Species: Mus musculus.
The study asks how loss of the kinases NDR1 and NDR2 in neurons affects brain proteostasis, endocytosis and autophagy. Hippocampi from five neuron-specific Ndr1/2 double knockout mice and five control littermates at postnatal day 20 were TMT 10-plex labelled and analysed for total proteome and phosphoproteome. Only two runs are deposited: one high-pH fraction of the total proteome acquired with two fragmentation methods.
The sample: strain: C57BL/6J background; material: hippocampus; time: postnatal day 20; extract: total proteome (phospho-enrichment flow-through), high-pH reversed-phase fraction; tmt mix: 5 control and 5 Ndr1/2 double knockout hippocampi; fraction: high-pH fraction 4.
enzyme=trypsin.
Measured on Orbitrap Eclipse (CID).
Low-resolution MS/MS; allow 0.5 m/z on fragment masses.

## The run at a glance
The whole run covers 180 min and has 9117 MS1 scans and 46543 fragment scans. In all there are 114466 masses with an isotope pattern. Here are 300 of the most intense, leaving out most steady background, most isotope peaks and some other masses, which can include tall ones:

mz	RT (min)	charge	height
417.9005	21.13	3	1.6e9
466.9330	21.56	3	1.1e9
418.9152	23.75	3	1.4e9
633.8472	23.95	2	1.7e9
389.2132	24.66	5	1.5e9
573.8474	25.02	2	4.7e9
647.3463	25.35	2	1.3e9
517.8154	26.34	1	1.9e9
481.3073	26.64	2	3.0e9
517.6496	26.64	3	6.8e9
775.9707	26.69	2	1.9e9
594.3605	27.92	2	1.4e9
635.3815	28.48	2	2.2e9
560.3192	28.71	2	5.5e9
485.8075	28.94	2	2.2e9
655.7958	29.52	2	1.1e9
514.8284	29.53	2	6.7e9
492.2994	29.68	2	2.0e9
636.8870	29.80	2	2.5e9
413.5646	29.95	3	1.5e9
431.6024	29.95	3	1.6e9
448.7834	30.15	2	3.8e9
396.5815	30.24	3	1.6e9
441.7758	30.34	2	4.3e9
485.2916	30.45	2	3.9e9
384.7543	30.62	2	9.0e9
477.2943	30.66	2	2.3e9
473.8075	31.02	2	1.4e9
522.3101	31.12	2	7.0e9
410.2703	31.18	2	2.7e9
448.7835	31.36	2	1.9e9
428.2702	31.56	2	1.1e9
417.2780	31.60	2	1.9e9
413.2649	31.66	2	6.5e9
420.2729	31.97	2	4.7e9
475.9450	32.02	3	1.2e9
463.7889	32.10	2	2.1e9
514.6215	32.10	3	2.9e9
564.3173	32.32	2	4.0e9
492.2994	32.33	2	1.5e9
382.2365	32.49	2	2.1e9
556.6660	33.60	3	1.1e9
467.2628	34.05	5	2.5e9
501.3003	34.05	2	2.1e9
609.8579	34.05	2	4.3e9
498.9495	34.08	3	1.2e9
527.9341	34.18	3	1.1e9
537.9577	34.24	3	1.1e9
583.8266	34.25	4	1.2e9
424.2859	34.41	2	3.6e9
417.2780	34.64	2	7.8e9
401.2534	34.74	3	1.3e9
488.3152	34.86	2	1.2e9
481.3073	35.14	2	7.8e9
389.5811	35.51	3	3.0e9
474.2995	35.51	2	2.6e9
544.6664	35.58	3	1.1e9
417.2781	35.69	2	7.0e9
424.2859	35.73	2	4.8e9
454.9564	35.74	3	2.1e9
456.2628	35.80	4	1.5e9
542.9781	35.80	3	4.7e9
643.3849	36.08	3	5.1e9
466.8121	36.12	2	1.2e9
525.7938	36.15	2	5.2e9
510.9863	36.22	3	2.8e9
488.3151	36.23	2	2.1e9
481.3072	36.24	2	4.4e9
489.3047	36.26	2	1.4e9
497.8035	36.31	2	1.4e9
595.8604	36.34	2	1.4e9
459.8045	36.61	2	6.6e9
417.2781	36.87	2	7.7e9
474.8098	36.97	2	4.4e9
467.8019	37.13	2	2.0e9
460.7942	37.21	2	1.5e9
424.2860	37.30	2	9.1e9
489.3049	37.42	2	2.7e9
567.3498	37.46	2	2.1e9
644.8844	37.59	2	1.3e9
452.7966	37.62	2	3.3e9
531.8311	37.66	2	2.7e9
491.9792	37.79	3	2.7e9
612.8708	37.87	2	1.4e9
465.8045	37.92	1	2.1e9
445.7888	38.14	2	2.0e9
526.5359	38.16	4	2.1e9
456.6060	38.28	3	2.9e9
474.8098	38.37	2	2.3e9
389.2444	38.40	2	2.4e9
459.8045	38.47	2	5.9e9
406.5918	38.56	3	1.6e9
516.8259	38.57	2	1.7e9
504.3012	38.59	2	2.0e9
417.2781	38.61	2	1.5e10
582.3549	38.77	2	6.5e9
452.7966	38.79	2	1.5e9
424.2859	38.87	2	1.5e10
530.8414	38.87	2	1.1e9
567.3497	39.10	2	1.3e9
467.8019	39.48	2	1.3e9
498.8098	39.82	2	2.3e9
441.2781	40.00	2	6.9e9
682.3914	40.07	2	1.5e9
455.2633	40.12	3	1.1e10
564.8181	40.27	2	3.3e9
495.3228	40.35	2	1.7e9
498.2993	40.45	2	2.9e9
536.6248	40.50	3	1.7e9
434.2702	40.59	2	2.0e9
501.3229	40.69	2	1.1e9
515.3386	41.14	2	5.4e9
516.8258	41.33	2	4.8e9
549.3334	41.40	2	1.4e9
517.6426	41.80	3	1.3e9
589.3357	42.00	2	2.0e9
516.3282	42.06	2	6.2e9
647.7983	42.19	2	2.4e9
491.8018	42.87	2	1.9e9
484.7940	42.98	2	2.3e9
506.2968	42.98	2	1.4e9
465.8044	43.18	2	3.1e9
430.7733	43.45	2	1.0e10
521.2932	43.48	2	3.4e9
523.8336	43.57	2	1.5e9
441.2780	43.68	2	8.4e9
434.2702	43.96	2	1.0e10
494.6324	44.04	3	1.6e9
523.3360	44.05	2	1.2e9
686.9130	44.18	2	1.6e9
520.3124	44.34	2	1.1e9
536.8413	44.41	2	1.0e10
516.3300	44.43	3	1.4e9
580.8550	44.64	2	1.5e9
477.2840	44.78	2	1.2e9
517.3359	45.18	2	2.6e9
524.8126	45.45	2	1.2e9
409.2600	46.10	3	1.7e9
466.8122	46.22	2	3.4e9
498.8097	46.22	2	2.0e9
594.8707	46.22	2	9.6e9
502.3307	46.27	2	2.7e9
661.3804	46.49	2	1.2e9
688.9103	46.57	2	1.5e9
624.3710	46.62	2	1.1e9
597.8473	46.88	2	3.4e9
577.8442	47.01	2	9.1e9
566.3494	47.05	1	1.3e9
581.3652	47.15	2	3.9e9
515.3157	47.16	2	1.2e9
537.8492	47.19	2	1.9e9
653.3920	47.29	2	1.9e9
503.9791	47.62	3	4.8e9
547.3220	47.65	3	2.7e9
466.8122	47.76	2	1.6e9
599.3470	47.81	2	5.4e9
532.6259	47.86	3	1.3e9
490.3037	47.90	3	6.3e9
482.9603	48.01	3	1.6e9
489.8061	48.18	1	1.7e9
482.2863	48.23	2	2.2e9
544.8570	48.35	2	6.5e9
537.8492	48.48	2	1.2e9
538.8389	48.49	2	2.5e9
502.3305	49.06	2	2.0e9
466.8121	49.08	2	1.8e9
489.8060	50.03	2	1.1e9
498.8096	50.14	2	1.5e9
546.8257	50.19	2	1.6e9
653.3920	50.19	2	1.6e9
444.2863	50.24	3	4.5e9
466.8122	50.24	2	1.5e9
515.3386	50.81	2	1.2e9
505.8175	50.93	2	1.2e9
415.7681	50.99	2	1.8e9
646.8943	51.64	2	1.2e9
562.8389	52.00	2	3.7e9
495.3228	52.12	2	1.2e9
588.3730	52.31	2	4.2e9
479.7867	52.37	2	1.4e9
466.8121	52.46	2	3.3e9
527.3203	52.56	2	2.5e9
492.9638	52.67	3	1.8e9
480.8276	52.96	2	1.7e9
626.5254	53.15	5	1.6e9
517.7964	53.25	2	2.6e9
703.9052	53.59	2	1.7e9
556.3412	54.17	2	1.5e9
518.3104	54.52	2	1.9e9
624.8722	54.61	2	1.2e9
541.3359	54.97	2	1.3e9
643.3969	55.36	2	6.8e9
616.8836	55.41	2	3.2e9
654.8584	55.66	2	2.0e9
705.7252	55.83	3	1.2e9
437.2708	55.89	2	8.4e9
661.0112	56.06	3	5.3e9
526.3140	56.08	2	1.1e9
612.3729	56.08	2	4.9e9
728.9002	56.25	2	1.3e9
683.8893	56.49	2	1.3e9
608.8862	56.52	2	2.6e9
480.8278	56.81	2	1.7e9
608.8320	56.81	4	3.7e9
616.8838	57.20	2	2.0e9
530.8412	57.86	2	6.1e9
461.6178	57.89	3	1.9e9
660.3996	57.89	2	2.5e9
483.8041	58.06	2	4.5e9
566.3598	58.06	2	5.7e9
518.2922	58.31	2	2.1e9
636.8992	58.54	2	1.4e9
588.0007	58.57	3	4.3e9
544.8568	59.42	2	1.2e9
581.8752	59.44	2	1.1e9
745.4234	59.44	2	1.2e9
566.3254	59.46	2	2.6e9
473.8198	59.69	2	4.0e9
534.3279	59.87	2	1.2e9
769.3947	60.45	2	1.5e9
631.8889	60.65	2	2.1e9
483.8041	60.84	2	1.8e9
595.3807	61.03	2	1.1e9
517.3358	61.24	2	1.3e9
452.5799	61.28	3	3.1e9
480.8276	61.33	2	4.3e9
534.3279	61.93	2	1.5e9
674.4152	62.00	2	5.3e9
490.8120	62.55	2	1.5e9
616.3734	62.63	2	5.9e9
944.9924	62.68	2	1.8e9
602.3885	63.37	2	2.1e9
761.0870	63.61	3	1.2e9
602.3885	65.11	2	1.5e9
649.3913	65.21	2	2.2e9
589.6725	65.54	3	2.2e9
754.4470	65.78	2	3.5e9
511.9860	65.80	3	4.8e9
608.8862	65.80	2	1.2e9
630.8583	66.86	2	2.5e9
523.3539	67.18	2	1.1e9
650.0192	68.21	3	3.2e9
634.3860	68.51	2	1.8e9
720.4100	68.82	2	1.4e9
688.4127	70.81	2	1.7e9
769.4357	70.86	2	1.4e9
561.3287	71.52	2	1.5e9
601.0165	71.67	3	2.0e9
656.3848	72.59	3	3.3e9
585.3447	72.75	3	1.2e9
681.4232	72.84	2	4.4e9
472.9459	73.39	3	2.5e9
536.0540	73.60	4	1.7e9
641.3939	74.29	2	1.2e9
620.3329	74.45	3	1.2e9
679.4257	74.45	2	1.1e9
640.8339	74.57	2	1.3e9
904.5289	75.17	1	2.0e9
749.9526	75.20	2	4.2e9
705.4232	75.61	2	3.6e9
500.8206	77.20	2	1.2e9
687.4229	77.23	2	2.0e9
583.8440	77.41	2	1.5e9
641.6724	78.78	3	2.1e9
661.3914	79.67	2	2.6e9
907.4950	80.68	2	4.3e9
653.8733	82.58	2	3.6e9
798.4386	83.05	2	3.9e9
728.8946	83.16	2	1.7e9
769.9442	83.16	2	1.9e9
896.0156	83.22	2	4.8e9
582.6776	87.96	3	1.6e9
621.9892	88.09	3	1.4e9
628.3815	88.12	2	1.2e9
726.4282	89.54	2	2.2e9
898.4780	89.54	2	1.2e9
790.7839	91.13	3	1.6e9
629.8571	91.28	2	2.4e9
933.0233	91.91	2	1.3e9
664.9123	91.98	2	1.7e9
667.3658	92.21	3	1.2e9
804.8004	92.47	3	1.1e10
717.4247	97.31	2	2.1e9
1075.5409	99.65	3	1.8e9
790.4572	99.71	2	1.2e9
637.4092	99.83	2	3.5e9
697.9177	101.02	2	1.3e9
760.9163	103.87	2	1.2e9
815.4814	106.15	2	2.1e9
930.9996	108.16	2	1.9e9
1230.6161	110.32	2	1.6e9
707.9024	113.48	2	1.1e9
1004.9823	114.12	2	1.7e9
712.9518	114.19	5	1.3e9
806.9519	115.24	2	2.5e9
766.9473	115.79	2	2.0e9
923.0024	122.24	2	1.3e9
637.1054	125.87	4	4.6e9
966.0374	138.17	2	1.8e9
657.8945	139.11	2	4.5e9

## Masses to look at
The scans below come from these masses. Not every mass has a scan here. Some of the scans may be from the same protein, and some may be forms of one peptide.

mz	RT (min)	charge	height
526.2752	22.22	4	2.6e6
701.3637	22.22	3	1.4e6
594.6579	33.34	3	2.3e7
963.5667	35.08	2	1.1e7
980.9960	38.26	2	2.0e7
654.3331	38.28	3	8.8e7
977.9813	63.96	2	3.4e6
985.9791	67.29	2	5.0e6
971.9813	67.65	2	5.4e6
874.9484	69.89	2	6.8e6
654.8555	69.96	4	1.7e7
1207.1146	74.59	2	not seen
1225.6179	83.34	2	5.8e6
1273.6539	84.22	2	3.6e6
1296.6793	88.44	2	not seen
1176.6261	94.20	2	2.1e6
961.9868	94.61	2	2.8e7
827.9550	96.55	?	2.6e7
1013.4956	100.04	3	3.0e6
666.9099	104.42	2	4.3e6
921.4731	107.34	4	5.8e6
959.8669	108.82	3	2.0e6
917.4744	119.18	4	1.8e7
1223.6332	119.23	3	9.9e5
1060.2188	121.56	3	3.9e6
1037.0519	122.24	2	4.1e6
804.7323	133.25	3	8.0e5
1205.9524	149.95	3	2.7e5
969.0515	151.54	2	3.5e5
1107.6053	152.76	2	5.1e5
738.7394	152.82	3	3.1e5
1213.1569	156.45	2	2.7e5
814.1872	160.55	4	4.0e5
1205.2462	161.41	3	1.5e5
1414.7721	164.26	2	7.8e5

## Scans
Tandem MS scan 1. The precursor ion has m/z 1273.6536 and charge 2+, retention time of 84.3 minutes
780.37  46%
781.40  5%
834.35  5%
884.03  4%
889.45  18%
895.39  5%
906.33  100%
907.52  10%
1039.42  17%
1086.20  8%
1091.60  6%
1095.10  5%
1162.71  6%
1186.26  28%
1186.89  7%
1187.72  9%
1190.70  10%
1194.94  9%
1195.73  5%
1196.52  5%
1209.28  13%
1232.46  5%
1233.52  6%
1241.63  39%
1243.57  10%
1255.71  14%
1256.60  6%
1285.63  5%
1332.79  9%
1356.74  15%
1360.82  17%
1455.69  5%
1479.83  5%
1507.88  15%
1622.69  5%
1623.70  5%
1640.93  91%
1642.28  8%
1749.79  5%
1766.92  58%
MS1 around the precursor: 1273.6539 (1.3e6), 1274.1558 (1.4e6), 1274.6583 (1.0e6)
Peptide: (+229.16)-QNRYDGQVAVFGSDFQEK(+229.16) - almost certain
Explained peaks:
906.33,b5
1640.93,y13
1766.92,b14
780.37,y4
889.45,b5-17
1039.42,y7
1360.82,b10
1507.88,b11
1356.74,y10
1190.70,b8
907.52,b5+i
1243.57,b9-18
1332.79,a10
1091.60,b7
1162.71,a8
1479.83,a11
1095.10,y17(2+)
1749.79,b14-17
895.39,y5
781.40,y4+i
1455.69,y11
1285.63,y9
884.03,b14(2+)

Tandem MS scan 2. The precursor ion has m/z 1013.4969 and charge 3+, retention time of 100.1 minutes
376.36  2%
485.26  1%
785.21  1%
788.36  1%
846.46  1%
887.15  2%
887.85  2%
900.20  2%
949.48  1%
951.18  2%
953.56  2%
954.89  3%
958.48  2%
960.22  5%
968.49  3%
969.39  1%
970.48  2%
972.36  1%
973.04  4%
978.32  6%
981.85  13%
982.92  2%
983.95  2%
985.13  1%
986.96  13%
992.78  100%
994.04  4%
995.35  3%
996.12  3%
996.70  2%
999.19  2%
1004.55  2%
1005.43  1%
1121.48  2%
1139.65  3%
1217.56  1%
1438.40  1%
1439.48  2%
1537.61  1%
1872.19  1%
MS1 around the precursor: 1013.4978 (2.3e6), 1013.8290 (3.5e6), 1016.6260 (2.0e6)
Peptide: none found

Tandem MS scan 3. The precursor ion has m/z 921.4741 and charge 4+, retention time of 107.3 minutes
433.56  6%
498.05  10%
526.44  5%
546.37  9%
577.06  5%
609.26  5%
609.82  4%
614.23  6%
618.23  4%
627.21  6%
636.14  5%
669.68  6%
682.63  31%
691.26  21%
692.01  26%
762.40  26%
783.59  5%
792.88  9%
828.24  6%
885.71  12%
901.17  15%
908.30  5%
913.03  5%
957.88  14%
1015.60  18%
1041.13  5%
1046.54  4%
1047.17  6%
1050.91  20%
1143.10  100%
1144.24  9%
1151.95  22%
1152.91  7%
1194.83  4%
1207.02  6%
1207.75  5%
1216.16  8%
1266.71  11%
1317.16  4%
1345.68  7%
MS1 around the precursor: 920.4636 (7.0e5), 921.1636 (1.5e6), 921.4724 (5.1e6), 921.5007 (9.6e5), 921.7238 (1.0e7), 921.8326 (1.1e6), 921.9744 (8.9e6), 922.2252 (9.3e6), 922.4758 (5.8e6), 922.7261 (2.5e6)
Peptide: (+229.16)-AVTLHDQGTTQW(+15.99)ADLSSQFYLREEDIGK(+229.16) - about even
Explained peaks:
682.63,b11-18(2+)
762.40,y17-18(3+)
1151.95,y17(2+)
1050.91,y16(2+)
901.17,y13(2+)
957.88,y14(2+)
885.71,b14(2+)
498.05,b7(2+)
546.37,y3
792.88,b12(2+)
828.24,b13(2+)
433.56,y2
526.44,b8(2+)
577.06,b9(2+)

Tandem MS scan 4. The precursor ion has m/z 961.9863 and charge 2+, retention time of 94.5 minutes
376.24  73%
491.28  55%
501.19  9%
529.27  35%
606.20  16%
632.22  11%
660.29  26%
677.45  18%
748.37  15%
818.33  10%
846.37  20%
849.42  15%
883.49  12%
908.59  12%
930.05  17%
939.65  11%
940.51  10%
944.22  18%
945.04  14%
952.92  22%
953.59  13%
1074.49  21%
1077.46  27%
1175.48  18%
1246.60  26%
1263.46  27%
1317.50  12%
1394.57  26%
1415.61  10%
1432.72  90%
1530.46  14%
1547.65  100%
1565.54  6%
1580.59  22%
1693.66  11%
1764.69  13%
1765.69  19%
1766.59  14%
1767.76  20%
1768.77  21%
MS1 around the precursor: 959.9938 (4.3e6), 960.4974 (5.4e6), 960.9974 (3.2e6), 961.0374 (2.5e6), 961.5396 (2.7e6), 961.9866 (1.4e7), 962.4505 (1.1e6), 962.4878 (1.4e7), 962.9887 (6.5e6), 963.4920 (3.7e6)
Peptide: (+229.16)-LGEMWNNTAADDK(+229.16) - almost certain
Explained peaks:
1547.65,b12
1432.72,b11
376.24,y1
491.28,y2
529.27,b3
1077.46,y8
1263.46,y9
1394.57,y10
1246.60,b9
660.29,b4
952.92,precursor-18(2+)
1580.59,y12
1074.49,b7
846.37,b5
677.45,y4
1175.48,b8
606.20,y3
849.42,y6
748.37,y5
1317.50,b10
632.22,y9(2+) or a4
818.33,a5
1415.61,b11-17
501.19,a3

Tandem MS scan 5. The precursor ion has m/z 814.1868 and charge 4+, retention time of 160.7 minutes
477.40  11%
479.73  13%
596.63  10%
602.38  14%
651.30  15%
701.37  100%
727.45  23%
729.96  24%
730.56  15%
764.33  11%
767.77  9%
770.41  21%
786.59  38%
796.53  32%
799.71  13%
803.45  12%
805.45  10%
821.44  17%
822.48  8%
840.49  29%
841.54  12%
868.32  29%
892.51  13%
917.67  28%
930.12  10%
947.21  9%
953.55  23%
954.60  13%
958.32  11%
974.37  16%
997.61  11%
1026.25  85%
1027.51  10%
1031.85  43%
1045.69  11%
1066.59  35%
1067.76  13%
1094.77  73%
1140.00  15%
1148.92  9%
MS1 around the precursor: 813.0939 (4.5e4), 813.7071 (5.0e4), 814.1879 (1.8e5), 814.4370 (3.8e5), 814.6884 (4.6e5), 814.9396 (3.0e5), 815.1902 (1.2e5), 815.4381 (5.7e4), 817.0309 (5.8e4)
Peptide: (+229.16)-ITSPVLIIHGTEDEVIDFSHGLALYER - almost certain
Explained peaks:
1026.25,y18(2+)
1094.77,y19(2+)
1031.85,b17(2+)
1066.59,b8
840.49,b6
917.67,b15(2+)
953.55,b7
727.45,b5
821.44,y7
651.30,y5
602.38,b9(2+)
479.73,y8(2+)
1067.76,b8+i
954.60,b7+i
803.45,b13(2+) or y7-18
841.54,b6+i
764.33,y6
997.61,y17(2+)
930.12,b24(3+)
1027.51,y9-18 or b26(3+)
1148.92,b19(2+)
947.21,y16(2+)

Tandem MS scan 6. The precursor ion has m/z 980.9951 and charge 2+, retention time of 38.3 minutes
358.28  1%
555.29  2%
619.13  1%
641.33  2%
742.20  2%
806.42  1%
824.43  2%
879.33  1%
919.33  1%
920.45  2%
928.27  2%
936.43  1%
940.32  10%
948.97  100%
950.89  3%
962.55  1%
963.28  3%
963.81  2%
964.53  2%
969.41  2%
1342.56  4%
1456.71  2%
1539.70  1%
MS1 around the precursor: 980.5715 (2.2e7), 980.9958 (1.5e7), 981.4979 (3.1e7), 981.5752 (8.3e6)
Peptide: (+229.16)-QM(+15.99)NPYIQVTSHQNR - highly likely
Explained peaks:
1342.56,y11
824.43,y7-17
742.20,y6
641.33,y5
879.33,b5

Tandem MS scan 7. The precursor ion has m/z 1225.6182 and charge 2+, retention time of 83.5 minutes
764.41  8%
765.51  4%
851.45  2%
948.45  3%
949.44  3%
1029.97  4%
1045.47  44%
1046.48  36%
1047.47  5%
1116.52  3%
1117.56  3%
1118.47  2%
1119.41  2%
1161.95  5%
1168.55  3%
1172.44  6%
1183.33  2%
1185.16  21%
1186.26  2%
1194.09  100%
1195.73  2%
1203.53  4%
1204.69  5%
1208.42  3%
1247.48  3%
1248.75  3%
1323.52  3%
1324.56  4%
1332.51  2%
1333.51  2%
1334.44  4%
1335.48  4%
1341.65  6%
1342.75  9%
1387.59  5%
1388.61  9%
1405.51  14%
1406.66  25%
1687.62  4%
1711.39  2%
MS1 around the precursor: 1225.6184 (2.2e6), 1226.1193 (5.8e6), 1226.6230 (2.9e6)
Peptide: (+229.16)-SYLM(+15.99)TNYESAPPSPQYK(+229.16) - highly likely
Explained peaks:
1045.47,y7
1046.48,y7+i
1405.51,b10
1388.61,b10-17
764.41,y4
1387.59,b10-18
765.51,y4+i
1203.53,y9
1334.44,b9
1335.48,b9+i
1116.52,y8
1117.56,y8+i
948.45,y6
1247.48,b8
851.45,y5
1118.47,b7
1332.51,y10
1333.51,y10+i

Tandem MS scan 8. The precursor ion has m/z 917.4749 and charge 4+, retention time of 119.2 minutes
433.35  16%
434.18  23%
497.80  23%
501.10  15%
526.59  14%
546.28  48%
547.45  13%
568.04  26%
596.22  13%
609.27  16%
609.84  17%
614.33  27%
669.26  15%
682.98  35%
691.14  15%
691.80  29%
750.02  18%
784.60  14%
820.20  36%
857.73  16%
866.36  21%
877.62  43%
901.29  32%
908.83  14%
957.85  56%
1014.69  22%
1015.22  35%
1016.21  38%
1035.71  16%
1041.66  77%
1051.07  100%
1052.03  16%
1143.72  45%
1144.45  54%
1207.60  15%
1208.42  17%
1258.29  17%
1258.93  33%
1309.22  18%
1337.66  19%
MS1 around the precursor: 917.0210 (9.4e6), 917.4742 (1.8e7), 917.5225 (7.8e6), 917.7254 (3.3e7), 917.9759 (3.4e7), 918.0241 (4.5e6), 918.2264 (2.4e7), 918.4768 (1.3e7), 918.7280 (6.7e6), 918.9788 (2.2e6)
Peptide: (+229.16)-AVTLHDQGTTQWADLSSQFYLREEDIGK(+229.16) - almost certain
Explained peaks:
957.85,y14(2+)
546.28,y3
1143.72,y17(2+)
877.62,b14(2+)
820.20,b13(2+)
1015.22,y15(2+)
691.80,b11(2+)
614.33,b4
497.80,b7(2+)
434.18,b6(2+)
866.36,b6
1337.66,y21(2+)
750.02,y10(2+)
1258.29,y19(2+)
857.73,y12(2+)
433.35,y2
501.10,b3
1207.60,y18(2+)
526.59,b8(2+)
784.60,b12(2+)
547.45,y3+i
596.22,b4-18

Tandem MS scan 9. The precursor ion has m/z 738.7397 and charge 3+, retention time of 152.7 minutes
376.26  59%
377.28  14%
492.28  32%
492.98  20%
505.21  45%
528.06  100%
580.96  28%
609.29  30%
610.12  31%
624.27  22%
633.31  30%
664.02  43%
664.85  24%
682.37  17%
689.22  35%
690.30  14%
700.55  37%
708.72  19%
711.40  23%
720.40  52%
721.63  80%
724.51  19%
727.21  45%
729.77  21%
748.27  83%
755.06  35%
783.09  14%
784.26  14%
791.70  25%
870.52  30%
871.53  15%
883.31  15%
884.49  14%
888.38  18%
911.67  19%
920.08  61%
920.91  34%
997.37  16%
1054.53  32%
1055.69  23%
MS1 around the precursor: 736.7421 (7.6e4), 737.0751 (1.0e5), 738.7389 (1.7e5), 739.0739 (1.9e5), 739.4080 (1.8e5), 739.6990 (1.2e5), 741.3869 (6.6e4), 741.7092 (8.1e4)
Peptide: (+229.16)-VLADIELAYNYSQEK(+229.16) - almost certain
Explained peaks:
528.06,b8(2+)
748.27,b11(2+)
920.08,b14(2+)
376.26,y1
720.40,y4
505.21,y2
492.28,b7(2+)
1054.53,b8
870.52,b6
609.29,b9(2+)
633.31,y3
580.96,y7(2+)
791.70,b12(2+)
1055.69,b8+i
997.37,y6
871.53,b6+i
883.31,y5
377.28,y1+i

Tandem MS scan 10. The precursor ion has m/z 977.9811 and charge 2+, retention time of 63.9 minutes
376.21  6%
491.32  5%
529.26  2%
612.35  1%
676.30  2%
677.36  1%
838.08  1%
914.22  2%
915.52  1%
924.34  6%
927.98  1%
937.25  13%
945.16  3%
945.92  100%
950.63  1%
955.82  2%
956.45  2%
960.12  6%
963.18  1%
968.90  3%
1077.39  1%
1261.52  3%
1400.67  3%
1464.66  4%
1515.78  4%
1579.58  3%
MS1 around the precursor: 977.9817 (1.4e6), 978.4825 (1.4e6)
Peptide: (+229.16)-LGEM(+15.99)W(+15.99)NNTAADDK(+229.16) - about even
Explained peaks:
376.21,y1
491.32,y2
1464.66,b11
1579.58,b12
968.90,precursor-18(2+)
529.26,b3
676.30,b4
677.36,y4

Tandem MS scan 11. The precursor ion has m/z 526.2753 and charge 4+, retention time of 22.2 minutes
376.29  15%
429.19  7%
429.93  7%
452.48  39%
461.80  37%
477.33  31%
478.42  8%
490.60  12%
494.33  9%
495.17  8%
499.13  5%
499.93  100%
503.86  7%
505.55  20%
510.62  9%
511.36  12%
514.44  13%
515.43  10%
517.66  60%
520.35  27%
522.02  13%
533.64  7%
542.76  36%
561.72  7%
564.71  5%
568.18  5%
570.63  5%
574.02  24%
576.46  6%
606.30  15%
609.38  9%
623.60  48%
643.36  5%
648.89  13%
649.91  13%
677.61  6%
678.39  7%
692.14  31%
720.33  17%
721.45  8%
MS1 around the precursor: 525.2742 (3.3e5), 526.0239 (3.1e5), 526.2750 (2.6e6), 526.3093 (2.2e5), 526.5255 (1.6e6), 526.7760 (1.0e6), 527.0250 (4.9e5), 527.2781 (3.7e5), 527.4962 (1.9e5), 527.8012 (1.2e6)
Peptide: (+229.16)-NRTQEQC(+57.02)VHNETK(+229.16) - almost certain
Explained peaks:
623.60,b8(2+)
461.80,b9(3+)
542.76,b11(3+)
477.33,y2
692.14,b9(2+)
574.02,b7(2+)
720.33,y4
606.30,y3
376.29,y1
522.02,precursor-18(4+)
478.42,y2+i
721.45,y4+i

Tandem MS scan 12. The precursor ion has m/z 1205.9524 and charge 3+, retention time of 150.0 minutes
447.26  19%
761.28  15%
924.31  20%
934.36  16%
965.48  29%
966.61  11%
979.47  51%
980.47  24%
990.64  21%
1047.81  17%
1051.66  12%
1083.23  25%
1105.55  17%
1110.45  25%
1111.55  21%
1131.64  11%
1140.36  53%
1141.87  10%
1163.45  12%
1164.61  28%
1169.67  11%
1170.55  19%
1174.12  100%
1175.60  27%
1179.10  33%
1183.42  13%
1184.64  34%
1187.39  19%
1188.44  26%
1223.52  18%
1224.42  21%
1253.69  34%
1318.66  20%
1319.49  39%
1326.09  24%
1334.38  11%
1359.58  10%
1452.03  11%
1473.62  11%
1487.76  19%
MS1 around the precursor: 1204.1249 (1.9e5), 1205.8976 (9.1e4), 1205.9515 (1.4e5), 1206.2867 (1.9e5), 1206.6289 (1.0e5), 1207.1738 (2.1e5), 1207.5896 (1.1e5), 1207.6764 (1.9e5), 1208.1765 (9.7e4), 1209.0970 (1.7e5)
Peptide: no reliable match

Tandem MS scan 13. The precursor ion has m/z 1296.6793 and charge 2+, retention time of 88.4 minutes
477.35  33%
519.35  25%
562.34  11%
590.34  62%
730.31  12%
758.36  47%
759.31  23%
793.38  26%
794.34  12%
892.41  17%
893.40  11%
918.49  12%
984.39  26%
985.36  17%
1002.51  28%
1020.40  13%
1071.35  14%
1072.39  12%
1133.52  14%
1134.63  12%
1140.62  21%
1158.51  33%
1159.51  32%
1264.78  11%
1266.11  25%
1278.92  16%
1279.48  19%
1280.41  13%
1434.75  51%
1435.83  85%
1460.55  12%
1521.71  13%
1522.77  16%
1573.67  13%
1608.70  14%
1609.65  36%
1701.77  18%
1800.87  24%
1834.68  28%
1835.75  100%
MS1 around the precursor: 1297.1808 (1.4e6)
Peptide: (+229.16)-STTAPAPESSPGFLQVSNDTK(+229.16) - almost certain
Explained peaks:
590.34,b4
1434.75,y11
758.36,b6
1158.51,b10
477.35,y2
1834.68,y15
1002.51,y7-18 or y17(2+)
793.38,y5
984.39,b8
519.35,b3
759.31,b6+i
1140.62,b10-18
892.41,y6
985.36,b8+i
1608.70,y13
1071.35,b9
1133.52,y8
1020.40,y7
1521.71,y12
1134.63,y8+i
1072.39,b9+i
730.31,a6
794.34,y5+i
893.40,y6+i
562.34,a4

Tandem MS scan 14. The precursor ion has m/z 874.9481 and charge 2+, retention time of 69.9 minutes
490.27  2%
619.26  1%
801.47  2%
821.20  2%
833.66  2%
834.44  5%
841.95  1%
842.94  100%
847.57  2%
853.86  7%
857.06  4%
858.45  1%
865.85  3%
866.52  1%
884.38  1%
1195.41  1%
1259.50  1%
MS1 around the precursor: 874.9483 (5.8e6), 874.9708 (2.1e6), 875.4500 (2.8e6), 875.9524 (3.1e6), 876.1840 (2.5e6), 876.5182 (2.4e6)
Peptide: (+229.16)-TYFNEM(+15.99)VENK(+229.16) - highly likely
Explained peaks:
865.85,precursor-18(2+)
490.27,y2
884.38,b5
1259.50,b8

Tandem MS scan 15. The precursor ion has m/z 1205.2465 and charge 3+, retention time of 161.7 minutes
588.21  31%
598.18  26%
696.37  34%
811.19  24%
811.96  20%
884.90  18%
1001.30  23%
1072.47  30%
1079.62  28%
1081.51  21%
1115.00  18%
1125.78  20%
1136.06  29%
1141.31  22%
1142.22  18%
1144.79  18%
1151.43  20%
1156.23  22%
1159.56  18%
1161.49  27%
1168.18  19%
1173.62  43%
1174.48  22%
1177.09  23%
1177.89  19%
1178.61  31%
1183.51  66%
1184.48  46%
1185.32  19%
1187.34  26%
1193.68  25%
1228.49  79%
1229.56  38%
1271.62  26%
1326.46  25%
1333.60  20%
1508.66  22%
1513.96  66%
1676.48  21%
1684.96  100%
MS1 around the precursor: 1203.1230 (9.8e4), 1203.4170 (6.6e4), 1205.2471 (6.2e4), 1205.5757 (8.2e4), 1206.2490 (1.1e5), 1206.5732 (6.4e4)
Peptide: unknown

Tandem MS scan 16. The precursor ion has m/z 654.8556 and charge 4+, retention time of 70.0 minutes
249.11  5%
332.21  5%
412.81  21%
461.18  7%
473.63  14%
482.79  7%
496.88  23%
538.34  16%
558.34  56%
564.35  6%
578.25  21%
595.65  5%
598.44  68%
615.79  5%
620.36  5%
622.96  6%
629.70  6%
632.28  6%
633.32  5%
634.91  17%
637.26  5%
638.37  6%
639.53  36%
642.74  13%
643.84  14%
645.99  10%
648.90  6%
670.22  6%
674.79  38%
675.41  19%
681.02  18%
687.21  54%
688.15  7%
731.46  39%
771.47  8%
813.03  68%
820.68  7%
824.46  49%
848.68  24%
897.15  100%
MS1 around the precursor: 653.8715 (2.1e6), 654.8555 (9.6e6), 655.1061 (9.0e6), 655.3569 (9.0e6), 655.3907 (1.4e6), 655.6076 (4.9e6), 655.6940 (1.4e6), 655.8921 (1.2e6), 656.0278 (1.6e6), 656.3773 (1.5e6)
Peptide: (+229.16)-VNDEHPAYLASDEITTVRK(+229.16) - almost certain
Explained peaks:
897.15,y14(2+)
813.03,y12(2+)
598.44,y14(3+)
558.34,b3
687.21,y16(3+) or b4
824.46,b5
731.46,y11(2+)
674.79,y10(2+)
639.53,y9(2+)
848.68,y13(2+)
496.88,b7(2+)
412.81,b5(2+)
578.25,b8(2+)
634.91,b9(2+)
538.34,y7(2+)
771.47,b12(2+)
461.18,b6(2+)

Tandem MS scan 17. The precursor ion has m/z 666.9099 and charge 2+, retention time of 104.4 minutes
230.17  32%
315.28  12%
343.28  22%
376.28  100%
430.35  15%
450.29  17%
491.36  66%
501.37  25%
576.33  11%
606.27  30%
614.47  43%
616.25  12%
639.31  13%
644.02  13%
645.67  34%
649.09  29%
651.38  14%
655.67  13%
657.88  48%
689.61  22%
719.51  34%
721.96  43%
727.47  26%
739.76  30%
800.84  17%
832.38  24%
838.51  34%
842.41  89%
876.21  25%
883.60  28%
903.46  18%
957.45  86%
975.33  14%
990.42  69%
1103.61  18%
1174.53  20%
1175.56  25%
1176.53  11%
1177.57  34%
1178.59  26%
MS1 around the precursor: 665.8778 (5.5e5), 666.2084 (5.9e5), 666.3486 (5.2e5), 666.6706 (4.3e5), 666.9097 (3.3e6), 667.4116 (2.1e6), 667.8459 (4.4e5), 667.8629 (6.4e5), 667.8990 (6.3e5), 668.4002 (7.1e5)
Peptide: (+229.16)-ISALLDDK(+229.16) - almost certain
Explained peaks:
376.28,y1
842.41,b6
957.45,b7
990.42,y7
491.36,y2
657.88,precursor-18(2+)
614.47,b4
719.51,y4
606.27,y3
727.47,b5
501.37,b3
832.38,y5
343.28,b1
903.46,y6
430.35,b2
315.28,a1

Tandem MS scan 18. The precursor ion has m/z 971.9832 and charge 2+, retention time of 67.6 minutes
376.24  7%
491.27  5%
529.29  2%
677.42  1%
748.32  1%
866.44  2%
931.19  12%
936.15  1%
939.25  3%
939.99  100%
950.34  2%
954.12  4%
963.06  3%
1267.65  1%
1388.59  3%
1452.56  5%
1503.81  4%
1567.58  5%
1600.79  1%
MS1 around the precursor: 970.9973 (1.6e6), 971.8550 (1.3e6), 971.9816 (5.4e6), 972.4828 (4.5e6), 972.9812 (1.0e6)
Peptide: (+229.16)-LGEM(+15.99)W(+3.99)NNTAADDK(+229.16) - about even
Explained peaks:
376.24,y1
491.27,y2
1567.58,b12
1452.56,b11
963.06,precursor-18(2+)
529.29,b3
866.44,b5
748.32,y5
677.42,y4

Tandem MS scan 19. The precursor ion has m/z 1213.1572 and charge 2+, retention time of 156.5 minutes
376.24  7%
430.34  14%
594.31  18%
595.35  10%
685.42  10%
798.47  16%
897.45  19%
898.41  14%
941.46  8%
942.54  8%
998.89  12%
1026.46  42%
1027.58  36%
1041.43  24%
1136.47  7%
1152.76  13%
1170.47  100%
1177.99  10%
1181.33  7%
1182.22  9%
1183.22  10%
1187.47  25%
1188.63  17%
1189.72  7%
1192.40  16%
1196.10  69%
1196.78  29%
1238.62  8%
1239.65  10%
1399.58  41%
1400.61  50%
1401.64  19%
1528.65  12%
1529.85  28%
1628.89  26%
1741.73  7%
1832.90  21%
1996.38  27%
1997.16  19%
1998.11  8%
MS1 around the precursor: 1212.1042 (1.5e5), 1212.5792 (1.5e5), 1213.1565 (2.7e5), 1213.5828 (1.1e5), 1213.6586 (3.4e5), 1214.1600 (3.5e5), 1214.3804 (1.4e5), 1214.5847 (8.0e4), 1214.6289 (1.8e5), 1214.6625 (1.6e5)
Peptide: (+229.16)-SLPASLVEPDFVMTDFAK(+229.16) - almost certain
Explained peaks:
1170.47,y8-17
1026.46,b8
1399.58,y10
1187.47,y8
897.45,b7
594.31,y3
1188.63,y8+i
798.47,b6
898.41,b7+i
1528.65,y11
998.89,y16(2+)
685.42,b5
941.46,y6
1238.62,b10
376.24,y1

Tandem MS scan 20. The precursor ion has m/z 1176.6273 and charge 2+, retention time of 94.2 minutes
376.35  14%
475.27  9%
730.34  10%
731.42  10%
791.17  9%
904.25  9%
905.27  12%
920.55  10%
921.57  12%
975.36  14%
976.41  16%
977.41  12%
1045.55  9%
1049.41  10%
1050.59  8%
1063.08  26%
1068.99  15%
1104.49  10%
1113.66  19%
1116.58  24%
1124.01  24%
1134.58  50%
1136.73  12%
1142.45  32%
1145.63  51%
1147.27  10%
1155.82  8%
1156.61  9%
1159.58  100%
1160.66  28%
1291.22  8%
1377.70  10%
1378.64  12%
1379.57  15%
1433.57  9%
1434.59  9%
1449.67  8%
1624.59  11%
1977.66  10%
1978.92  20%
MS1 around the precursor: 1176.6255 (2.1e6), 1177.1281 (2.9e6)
Peptide: (+229.16)-DTGQC(+57.02)LASLQESSGTIVK(+229.16) - highly likely
Explained peaks:
1159.58,y9-18
1160.66,y9-18+i
376.35,y1
975.36,b7
920.55,y7
1049.41,y8
1377.70,y11
1045.55,b8-17
904.25,b6
475.27,y2 or a3
791.17,b5
1050.59,y8+i

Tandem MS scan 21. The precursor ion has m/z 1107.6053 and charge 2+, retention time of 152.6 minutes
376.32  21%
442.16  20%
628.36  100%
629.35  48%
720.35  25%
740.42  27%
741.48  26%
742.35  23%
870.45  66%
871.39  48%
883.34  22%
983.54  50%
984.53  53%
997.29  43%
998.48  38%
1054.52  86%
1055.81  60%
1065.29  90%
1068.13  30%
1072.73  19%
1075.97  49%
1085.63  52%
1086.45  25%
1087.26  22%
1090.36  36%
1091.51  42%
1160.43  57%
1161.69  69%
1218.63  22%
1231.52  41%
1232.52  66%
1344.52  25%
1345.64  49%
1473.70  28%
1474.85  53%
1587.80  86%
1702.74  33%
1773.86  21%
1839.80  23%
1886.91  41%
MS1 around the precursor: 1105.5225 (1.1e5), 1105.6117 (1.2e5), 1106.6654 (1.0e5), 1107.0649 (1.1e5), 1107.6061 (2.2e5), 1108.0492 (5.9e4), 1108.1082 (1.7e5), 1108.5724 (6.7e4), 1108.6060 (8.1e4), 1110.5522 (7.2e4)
The same neutral mass as scan 9, at another charge and at about the same time. Recurring here: that scan's b6, b8, y1, y4, y5 and y6.
Peptide: (+229.16)-VLADIELAYNYSQEK(+229.16) - almost certain
Explained peaks:
628.36,b4
1054.52,b8
870.45,b6
1160.43,y7
983.54,b7
629.35,b4+i
871.39,b6+i
997.29,y6
1231.52,y8
1473.70,y10
720.35,y4
1344.52,y9
883.34,y5
376.32,y1
442.16,b2

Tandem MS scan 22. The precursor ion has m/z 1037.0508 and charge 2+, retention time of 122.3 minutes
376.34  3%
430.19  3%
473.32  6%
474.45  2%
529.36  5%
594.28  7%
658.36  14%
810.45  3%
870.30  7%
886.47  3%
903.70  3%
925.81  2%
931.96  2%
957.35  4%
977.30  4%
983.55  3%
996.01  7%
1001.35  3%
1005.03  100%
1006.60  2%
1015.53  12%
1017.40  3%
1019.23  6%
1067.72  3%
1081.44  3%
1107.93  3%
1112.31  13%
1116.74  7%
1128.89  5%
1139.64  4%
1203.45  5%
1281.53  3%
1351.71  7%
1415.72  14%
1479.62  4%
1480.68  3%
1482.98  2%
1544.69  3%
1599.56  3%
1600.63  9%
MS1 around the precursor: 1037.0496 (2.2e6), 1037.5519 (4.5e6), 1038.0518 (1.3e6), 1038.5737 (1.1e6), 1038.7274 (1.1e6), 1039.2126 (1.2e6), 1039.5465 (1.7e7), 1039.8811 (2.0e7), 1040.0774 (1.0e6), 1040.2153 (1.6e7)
Peptide: (+229.16)-SLVEPDFVM(+15.99)TDFAK(+229.16) - almost certain
Explained peaks:
1415.72,y10
658.36,b4
1116.74,b8
870.30,b6
594.28,y3
529.36,b3
1203.45,y8
957.35,y6
1479.62,b11
810.45,y5
1017.40,b7
376.34,y1
1544.69,y11
1480.68,b11+i

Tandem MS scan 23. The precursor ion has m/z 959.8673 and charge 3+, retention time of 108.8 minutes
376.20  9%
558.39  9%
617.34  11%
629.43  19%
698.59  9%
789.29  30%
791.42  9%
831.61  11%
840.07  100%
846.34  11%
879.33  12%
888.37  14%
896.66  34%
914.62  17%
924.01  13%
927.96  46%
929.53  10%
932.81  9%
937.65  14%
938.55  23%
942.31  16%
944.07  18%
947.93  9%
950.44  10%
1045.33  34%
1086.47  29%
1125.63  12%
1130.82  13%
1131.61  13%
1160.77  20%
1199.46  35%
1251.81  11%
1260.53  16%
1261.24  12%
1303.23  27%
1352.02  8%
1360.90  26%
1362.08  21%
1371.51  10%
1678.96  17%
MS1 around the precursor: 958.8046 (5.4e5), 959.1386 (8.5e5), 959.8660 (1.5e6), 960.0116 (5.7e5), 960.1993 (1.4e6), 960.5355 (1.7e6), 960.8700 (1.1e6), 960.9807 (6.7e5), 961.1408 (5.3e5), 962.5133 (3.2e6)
Peptide: (+229.16)-QSLAC(+57.02)PAELPPLPSGLERDQIK(+229.16) - almost certain
Explained peaks:
840.07,y13(2+)
1199.46,b9
1045.33,y17(2+)
896.66,y14(2+)
789.29,b5
1086.47,b8
1160.77,y19(2+)
629.43,b4
1678.96,y13
1260.53,y21(2+)
888.37,y5
1130.82,y7 or b19(2+)
1251.81,b21(2+) or y21-18(2+)
846.34,b14(2+)
617.34,y3
929.53,a7
1371.51,y10
791.42,y12(2+)
376.20,y1
558.39,b3

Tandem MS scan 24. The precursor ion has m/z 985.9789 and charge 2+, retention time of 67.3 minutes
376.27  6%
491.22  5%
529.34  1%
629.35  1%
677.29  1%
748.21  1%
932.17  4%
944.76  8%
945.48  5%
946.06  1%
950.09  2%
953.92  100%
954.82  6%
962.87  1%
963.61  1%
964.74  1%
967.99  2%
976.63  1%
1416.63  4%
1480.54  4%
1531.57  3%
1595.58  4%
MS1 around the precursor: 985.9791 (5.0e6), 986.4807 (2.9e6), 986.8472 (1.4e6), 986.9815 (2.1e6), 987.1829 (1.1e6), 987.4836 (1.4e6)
Peptide: (+229.16)-LGEM(+15.99)W(+31.99)NNTAADDK(+229.16) - about even
Explained peaks:
376.27,y1
491.22,y2
945.48,y7-18
1595.58,b12
1480.54,b11
677.29,y4
529.34,b3

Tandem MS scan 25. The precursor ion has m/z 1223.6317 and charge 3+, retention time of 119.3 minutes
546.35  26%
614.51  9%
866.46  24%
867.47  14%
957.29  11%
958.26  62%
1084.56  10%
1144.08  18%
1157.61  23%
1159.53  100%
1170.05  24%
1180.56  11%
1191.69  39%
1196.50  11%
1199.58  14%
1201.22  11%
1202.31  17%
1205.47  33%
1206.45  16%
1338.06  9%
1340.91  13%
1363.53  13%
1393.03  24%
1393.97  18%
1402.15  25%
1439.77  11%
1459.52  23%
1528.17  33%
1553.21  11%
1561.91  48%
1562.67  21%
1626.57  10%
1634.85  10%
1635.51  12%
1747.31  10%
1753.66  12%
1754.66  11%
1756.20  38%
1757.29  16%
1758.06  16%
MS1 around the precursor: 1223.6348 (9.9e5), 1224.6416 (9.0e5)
Peptide: (+229.16)-AVTLHDQGTTQWADLSSQ(+0.98)FYLREEDIGK(+229.16) with an M+1 precursor - about even; alternatively (+229.16)-AVTLHDQGTTQWADLSSQFYLREEDIGK(+229.16) with an M+2 precursor - less likely; alternatively (+229.16)-AVTLHDQGTTQ(+0.98)WADLSSQFYLREEDIGK(+229.16) with an M+1 precursor - less likely; alternatively (+229.16)-AVTLHDQ(+0.98)GTTQWADLSSQFYLREEDIGK(+229.16) with an M+1 precursor - less likely
The extra dalton could be deamidation or an isotope peak.
Explained peaks (top candidate):
1159.53,b19(2+)
958.26,y14(2+)
1561.91,b25(2+)
1528.17,y24(2+)
546.35,y3
1402.15,y22(2+)
866.46,b6
1459.52,y23(2+)
1144.08,y17(2+)
867.47,b6+i
1753.66,b14
1439.77,b23(2+)
1553.21,b25-17(2+) or b25-18(2+)
1754.66,b14+i
1634.85,y26(2+)
614.51,b4
1338.06,y21(2+)

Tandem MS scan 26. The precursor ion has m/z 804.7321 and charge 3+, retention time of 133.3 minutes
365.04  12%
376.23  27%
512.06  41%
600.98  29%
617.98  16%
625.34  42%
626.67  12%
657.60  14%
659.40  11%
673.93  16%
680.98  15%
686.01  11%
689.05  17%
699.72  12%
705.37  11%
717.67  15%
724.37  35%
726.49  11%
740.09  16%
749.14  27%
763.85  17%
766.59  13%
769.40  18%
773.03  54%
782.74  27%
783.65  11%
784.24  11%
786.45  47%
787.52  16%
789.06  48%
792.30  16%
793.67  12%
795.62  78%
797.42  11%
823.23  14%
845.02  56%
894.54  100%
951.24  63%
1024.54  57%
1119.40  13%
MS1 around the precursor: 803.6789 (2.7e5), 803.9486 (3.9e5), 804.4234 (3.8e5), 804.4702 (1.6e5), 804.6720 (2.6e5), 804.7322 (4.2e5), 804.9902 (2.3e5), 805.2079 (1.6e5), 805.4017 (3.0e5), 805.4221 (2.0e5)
Peptide: (+229.16)-HFIDSELEC(+57.02)NDVVLFW(+3.99)R - highly likely
Explained peaks:
894.54,b13(2+)
795.62,b11(2+)
951.24,b14(2+)
1024.54,b15(2+)
845.02,b12(2+)
786.45,b11-18(2+)
625.34,y4
512.06,y3
724.37,y5
600.98,b8(2+)
792.30,y12(2+)
680.98,b9(2+)
823.23,y6
1119.40,b16(2+)
365.04,y2

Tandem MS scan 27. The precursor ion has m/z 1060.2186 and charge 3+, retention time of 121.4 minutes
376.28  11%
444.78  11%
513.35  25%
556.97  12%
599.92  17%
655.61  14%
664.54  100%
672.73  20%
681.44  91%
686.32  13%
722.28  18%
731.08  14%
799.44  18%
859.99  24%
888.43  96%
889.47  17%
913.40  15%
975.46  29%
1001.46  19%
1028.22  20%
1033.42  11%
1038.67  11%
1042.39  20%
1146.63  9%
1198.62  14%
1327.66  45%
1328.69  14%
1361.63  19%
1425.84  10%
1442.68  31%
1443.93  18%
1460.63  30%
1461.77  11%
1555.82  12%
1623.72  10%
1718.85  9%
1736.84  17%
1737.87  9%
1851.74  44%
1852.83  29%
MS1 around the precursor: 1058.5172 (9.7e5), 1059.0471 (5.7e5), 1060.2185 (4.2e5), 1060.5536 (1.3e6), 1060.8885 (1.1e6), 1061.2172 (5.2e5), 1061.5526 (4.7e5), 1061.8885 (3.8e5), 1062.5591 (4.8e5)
Peptide: (+229.16)-VVEEINGNNYVYIDPTQLPYDHK(+229.16) - almost certain
Explained peaks:
664.54,y9(2+)
888.43,y5
681.44,b10(2+)
1327.66,y9
1851.74,b14
1442.68,y10
1460.63,b11
975.46,b15(2+)
1852.83,b14+i
513.35,y2
859.99,y12(2+) or b13-18(2+)
1001.46,y6
1361.63,b10
799.44,b5
1736.84,b13
889.47,y5+i
599.92,b9(2+)
913.40,b6
1328.69,y9+i
1198.62,b9
731.08,b11(2+)
686.32,b4
1555.82,y11
1461.77,b11+i
376.28,y1
444.78,y5(2+)
1623.72,b12
1425.84,y22(2+)
1718.85,y12
1737.87,b13+i

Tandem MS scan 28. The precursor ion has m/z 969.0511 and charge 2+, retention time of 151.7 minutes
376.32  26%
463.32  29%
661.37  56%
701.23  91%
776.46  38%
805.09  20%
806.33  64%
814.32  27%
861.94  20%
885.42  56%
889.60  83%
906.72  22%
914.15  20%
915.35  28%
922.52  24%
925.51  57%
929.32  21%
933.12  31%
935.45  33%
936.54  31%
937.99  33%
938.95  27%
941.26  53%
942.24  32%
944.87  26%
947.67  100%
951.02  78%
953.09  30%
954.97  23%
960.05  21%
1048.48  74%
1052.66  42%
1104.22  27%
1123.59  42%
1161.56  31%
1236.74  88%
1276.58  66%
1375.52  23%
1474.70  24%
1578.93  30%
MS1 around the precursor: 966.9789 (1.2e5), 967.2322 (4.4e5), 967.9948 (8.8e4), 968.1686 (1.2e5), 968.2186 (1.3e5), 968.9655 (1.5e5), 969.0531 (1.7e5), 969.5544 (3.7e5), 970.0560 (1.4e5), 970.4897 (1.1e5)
Peptide: unknown

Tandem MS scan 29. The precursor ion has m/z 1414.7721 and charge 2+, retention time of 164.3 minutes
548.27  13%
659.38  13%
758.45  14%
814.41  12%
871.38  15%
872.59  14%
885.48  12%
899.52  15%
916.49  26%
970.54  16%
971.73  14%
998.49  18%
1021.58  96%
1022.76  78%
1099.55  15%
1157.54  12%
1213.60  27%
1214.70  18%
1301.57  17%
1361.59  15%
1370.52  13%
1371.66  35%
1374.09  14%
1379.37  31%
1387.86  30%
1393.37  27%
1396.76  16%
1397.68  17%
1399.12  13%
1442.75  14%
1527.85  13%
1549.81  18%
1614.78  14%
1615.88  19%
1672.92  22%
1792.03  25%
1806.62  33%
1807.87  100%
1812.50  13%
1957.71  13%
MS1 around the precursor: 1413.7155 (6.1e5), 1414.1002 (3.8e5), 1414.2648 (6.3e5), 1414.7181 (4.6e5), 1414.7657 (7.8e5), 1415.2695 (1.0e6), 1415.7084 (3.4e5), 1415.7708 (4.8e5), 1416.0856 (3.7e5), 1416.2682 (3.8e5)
Peptide: (+229.16)-ESLLEDIQANNALGDEVEAIVK(+229.16) - about even; alternatively (+229.16)-FGNPLLVQDVESYDPVLNPVLNR with an M+1 precursor - less likely
Different peptides fit this precursor.
Explained peaks (top candidate):
916.49,b6
998.49,y7-18
1301.57,y10
1527.85,b12
659.38,y4
1157.54,b8

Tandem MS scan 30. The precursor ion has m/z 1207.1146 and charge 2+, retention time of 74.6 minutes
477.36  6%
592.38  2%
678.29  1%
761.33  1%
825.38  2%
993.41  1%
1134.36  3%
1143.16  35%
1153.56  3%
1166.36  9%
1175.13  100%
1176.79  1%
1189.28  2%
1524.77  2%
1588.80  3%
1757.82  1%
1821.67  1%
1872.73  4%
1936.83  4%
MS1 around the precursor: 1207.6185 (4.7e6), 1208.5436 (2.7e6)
Peptide: (+229.16)-GGYGGGM(+15.99)PANVQM(+15.99)QLVDTK(+229.16) - highly likely
Explained peaks:
477.36,y2
1936.83,b17
1588.80,y12
825.38,b7
592.38,y3
993.41,b9
678.29,b6

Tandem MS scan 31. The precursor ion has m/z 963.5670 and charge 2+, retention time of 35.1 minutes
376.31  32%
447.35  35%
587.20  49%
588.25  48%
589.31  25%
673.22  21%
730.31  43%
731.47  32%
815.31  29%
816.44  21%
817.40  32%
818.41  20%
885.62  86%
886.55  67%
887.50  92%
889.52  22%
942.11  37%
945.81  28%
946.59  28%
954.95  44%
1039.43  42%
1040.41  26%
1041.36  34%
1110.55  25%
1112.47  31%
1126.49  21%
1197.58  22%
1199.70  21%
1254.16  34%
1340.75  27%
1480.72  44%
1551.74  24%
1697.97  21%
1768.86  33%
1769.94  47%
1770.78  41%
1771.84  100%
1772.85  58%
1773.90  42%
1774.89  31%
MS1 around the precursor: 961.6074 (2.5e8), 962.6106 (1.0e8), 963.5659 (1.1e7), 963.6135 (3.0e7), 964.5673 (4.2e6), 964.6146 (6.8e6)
Peptide: (+229.16)-QARSGATALH(+15.99)VAAAK(+229.16) - less likely; alternatively (+229.16)-C(+57.02)NVAGSRK(+229.16)FAK(+229.16) with an M+1 precursor - less likely
Different peptides fit this precursor.
Explained peaks (top candidate):
954.95,precursor-18(2+)
447.35,y2
376.31,y1
1197.58,y10
1126.49,y9

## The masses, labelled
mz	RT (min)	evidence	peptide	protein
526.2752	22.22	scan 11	(+229.16)-NRTQEQC(+57.02)VHNETK(+229.16)	Opa1
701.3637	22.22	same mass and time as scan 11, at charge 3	(+229.16)-NRTQEQC(+57.02)VHNETK(+229.16)	Opa1
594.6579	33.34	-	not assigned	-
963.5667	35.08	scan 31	(+229.16)-QARSGATALH(+15.99)VAAAK(+229.16) (only a guess)	Ppp1r12b, if the peptide is right
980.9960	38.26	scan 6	(+229.16)-QM(+15.99)NPYIQVTSHQNR	Uba1
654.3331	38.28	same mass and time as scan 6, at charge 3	(+229.16)-QM(+15.99)NPYIQVTSHQNR	Uba1
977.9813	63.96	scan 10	(+229.16)-LGEM(+15.99)W(+15.99)NNTAADDK(+229.16) (only a guess)	Hmgb1, if the peptide is right
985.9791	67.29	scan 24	(+229.16)-LGEM(+15.99)W(+31.99)NNTAADDK(+229.16) (only a guess)	Hmgb1, if the peptide is right
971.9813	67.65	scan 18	(+229.16)-LGEM(+15.99)W(+3.99)NNTAADDK(+229.16) (only a guess)	Hmgb1, if the peptide is right
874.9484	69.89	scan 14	(+229.16)-TYFNEM(+15.99)VENK(+229.16)	Kit
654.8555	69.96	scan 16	(+229.16)-VNDEHPAYLASDEITTVRK(+229.16)	Opa1
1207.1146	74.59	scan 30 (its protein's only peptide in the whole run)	(+229.16)-GGYGGGM(+15.99)PANVQM(+15.99)QLVDTK(+229.16)	Cdc42se2 (rests on one peptide)
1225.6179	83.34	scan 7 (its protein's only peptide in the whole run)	(+229.16)-SYLM(+15.99)TNYESAPPSPQYK(+229.16)	Ggct (rests on one peptide)
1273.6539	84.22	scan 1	(+229.16)-QNRYDGQVAVFGSDFQEK(+229.16)	Uba1
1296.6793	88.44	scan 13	(+229.16)-STTAPAPESSPGFLQVSNDTK(+229.16)	Kndc1
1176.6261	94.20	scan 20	(+229.16)-DTGQC(+57.02)LASLQESSGTIVK(+229.16)	Nwd2
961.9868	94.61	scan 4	(+229.16)-LGEMWNNTAADDK(+229.16)	Hmgb1
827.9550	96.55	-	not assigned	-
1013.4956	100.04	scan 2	not assigned	-
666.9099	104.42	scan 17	(+229.16)-ISALLDDK(+229.16)	Ppp1r12b
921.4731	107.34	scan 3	(+229.16)-AVTLHDQGTTQW(+15.99)ADLSSQFYLREEDIGK(+229.16) (only a guess)	Uba1, if the peptide is right
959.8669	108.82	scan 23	(+229.16)-QSLAC(+57.02)PAELPPLPSGLERDQIK(+229.16)	Shroom2
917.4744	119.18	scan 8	(+229.16)-AVTLHDQGTTQWADLSSQFYLREEDIGK(+229.16)	Uba1
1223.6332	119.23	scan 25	(+229.16)-AVTLHDQGTTQWADLSSQ(+0.98)FYLREEDIGK(+229.16) with an M+1 precursor (uncertain)	Uba1
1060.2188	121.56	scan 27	(+229.16)-VVEEINGNNYVYIDPTQLPYDHK(+229.16)	Kit
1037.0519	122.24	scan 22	(+229.16)-SLVEPDFVM(+15.99)TDFAK(+229.16)	Uba1
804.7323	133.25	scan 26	(+229.16)-HFIDSELEC(+57.02)NDVVLFW(+3.99)R	Opa1
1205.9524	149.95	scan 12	not assigned	-
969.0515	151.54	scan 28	not assigned	-
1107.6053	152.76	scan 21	(+229.16)-VLADIELAYNYSQEK(+229.16)	Nwd2
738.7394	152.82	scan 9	(+229.16)-VLADIELAYNYSQEK(+229.16)	Nwd2
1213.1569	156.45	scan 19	(+229.16)-SLPASLVEPDFVMTDFAK(+229.16)	Uba1
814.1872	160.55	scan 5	(+229.16)-ITSPVLIIHGTEDEVIDFSHGLALYER	Abhd17a
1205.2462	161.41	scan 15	not assigned	-
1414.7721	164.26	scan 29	(+229.16)-ESLLEDIQANNALGDEVEAIVK(+229.16) (uncertain)	Shroom2, if the peptide is right

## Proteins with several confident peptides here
- Scans 1, 6, 8, 19, 22 and 25: 5 peptides of Ubiquitin-like modifier-activating enzyme 1 (Uba1, Q02053). These scans cover residues 98-125, 305-322, 448-465 and 538-551 of its 1058 residues. Scan 3 may belong here too.
- Scans 9, 20 and 21: 2 peptides of NACHT and WD repeat domain-containing protein 2 (Nwd2, Q6P5U7). These scans cover residues 873-887 and 1262-1279 of its 1742 residues.
- Scans 11, 16 and 26: 3 peptides of Dynamin-like GTPase OPA1, mitochondrial (Opa1, P58281). These scans cover residues 780-792, 801-819 and 866-882 of its 960 residues.
- Scans 14 and 27: 2 peptides of Mast/stem cell growth factor receptor Kit (Kit, P05532). These scans cover residues 70-79 and 562-584 of its 979 residues.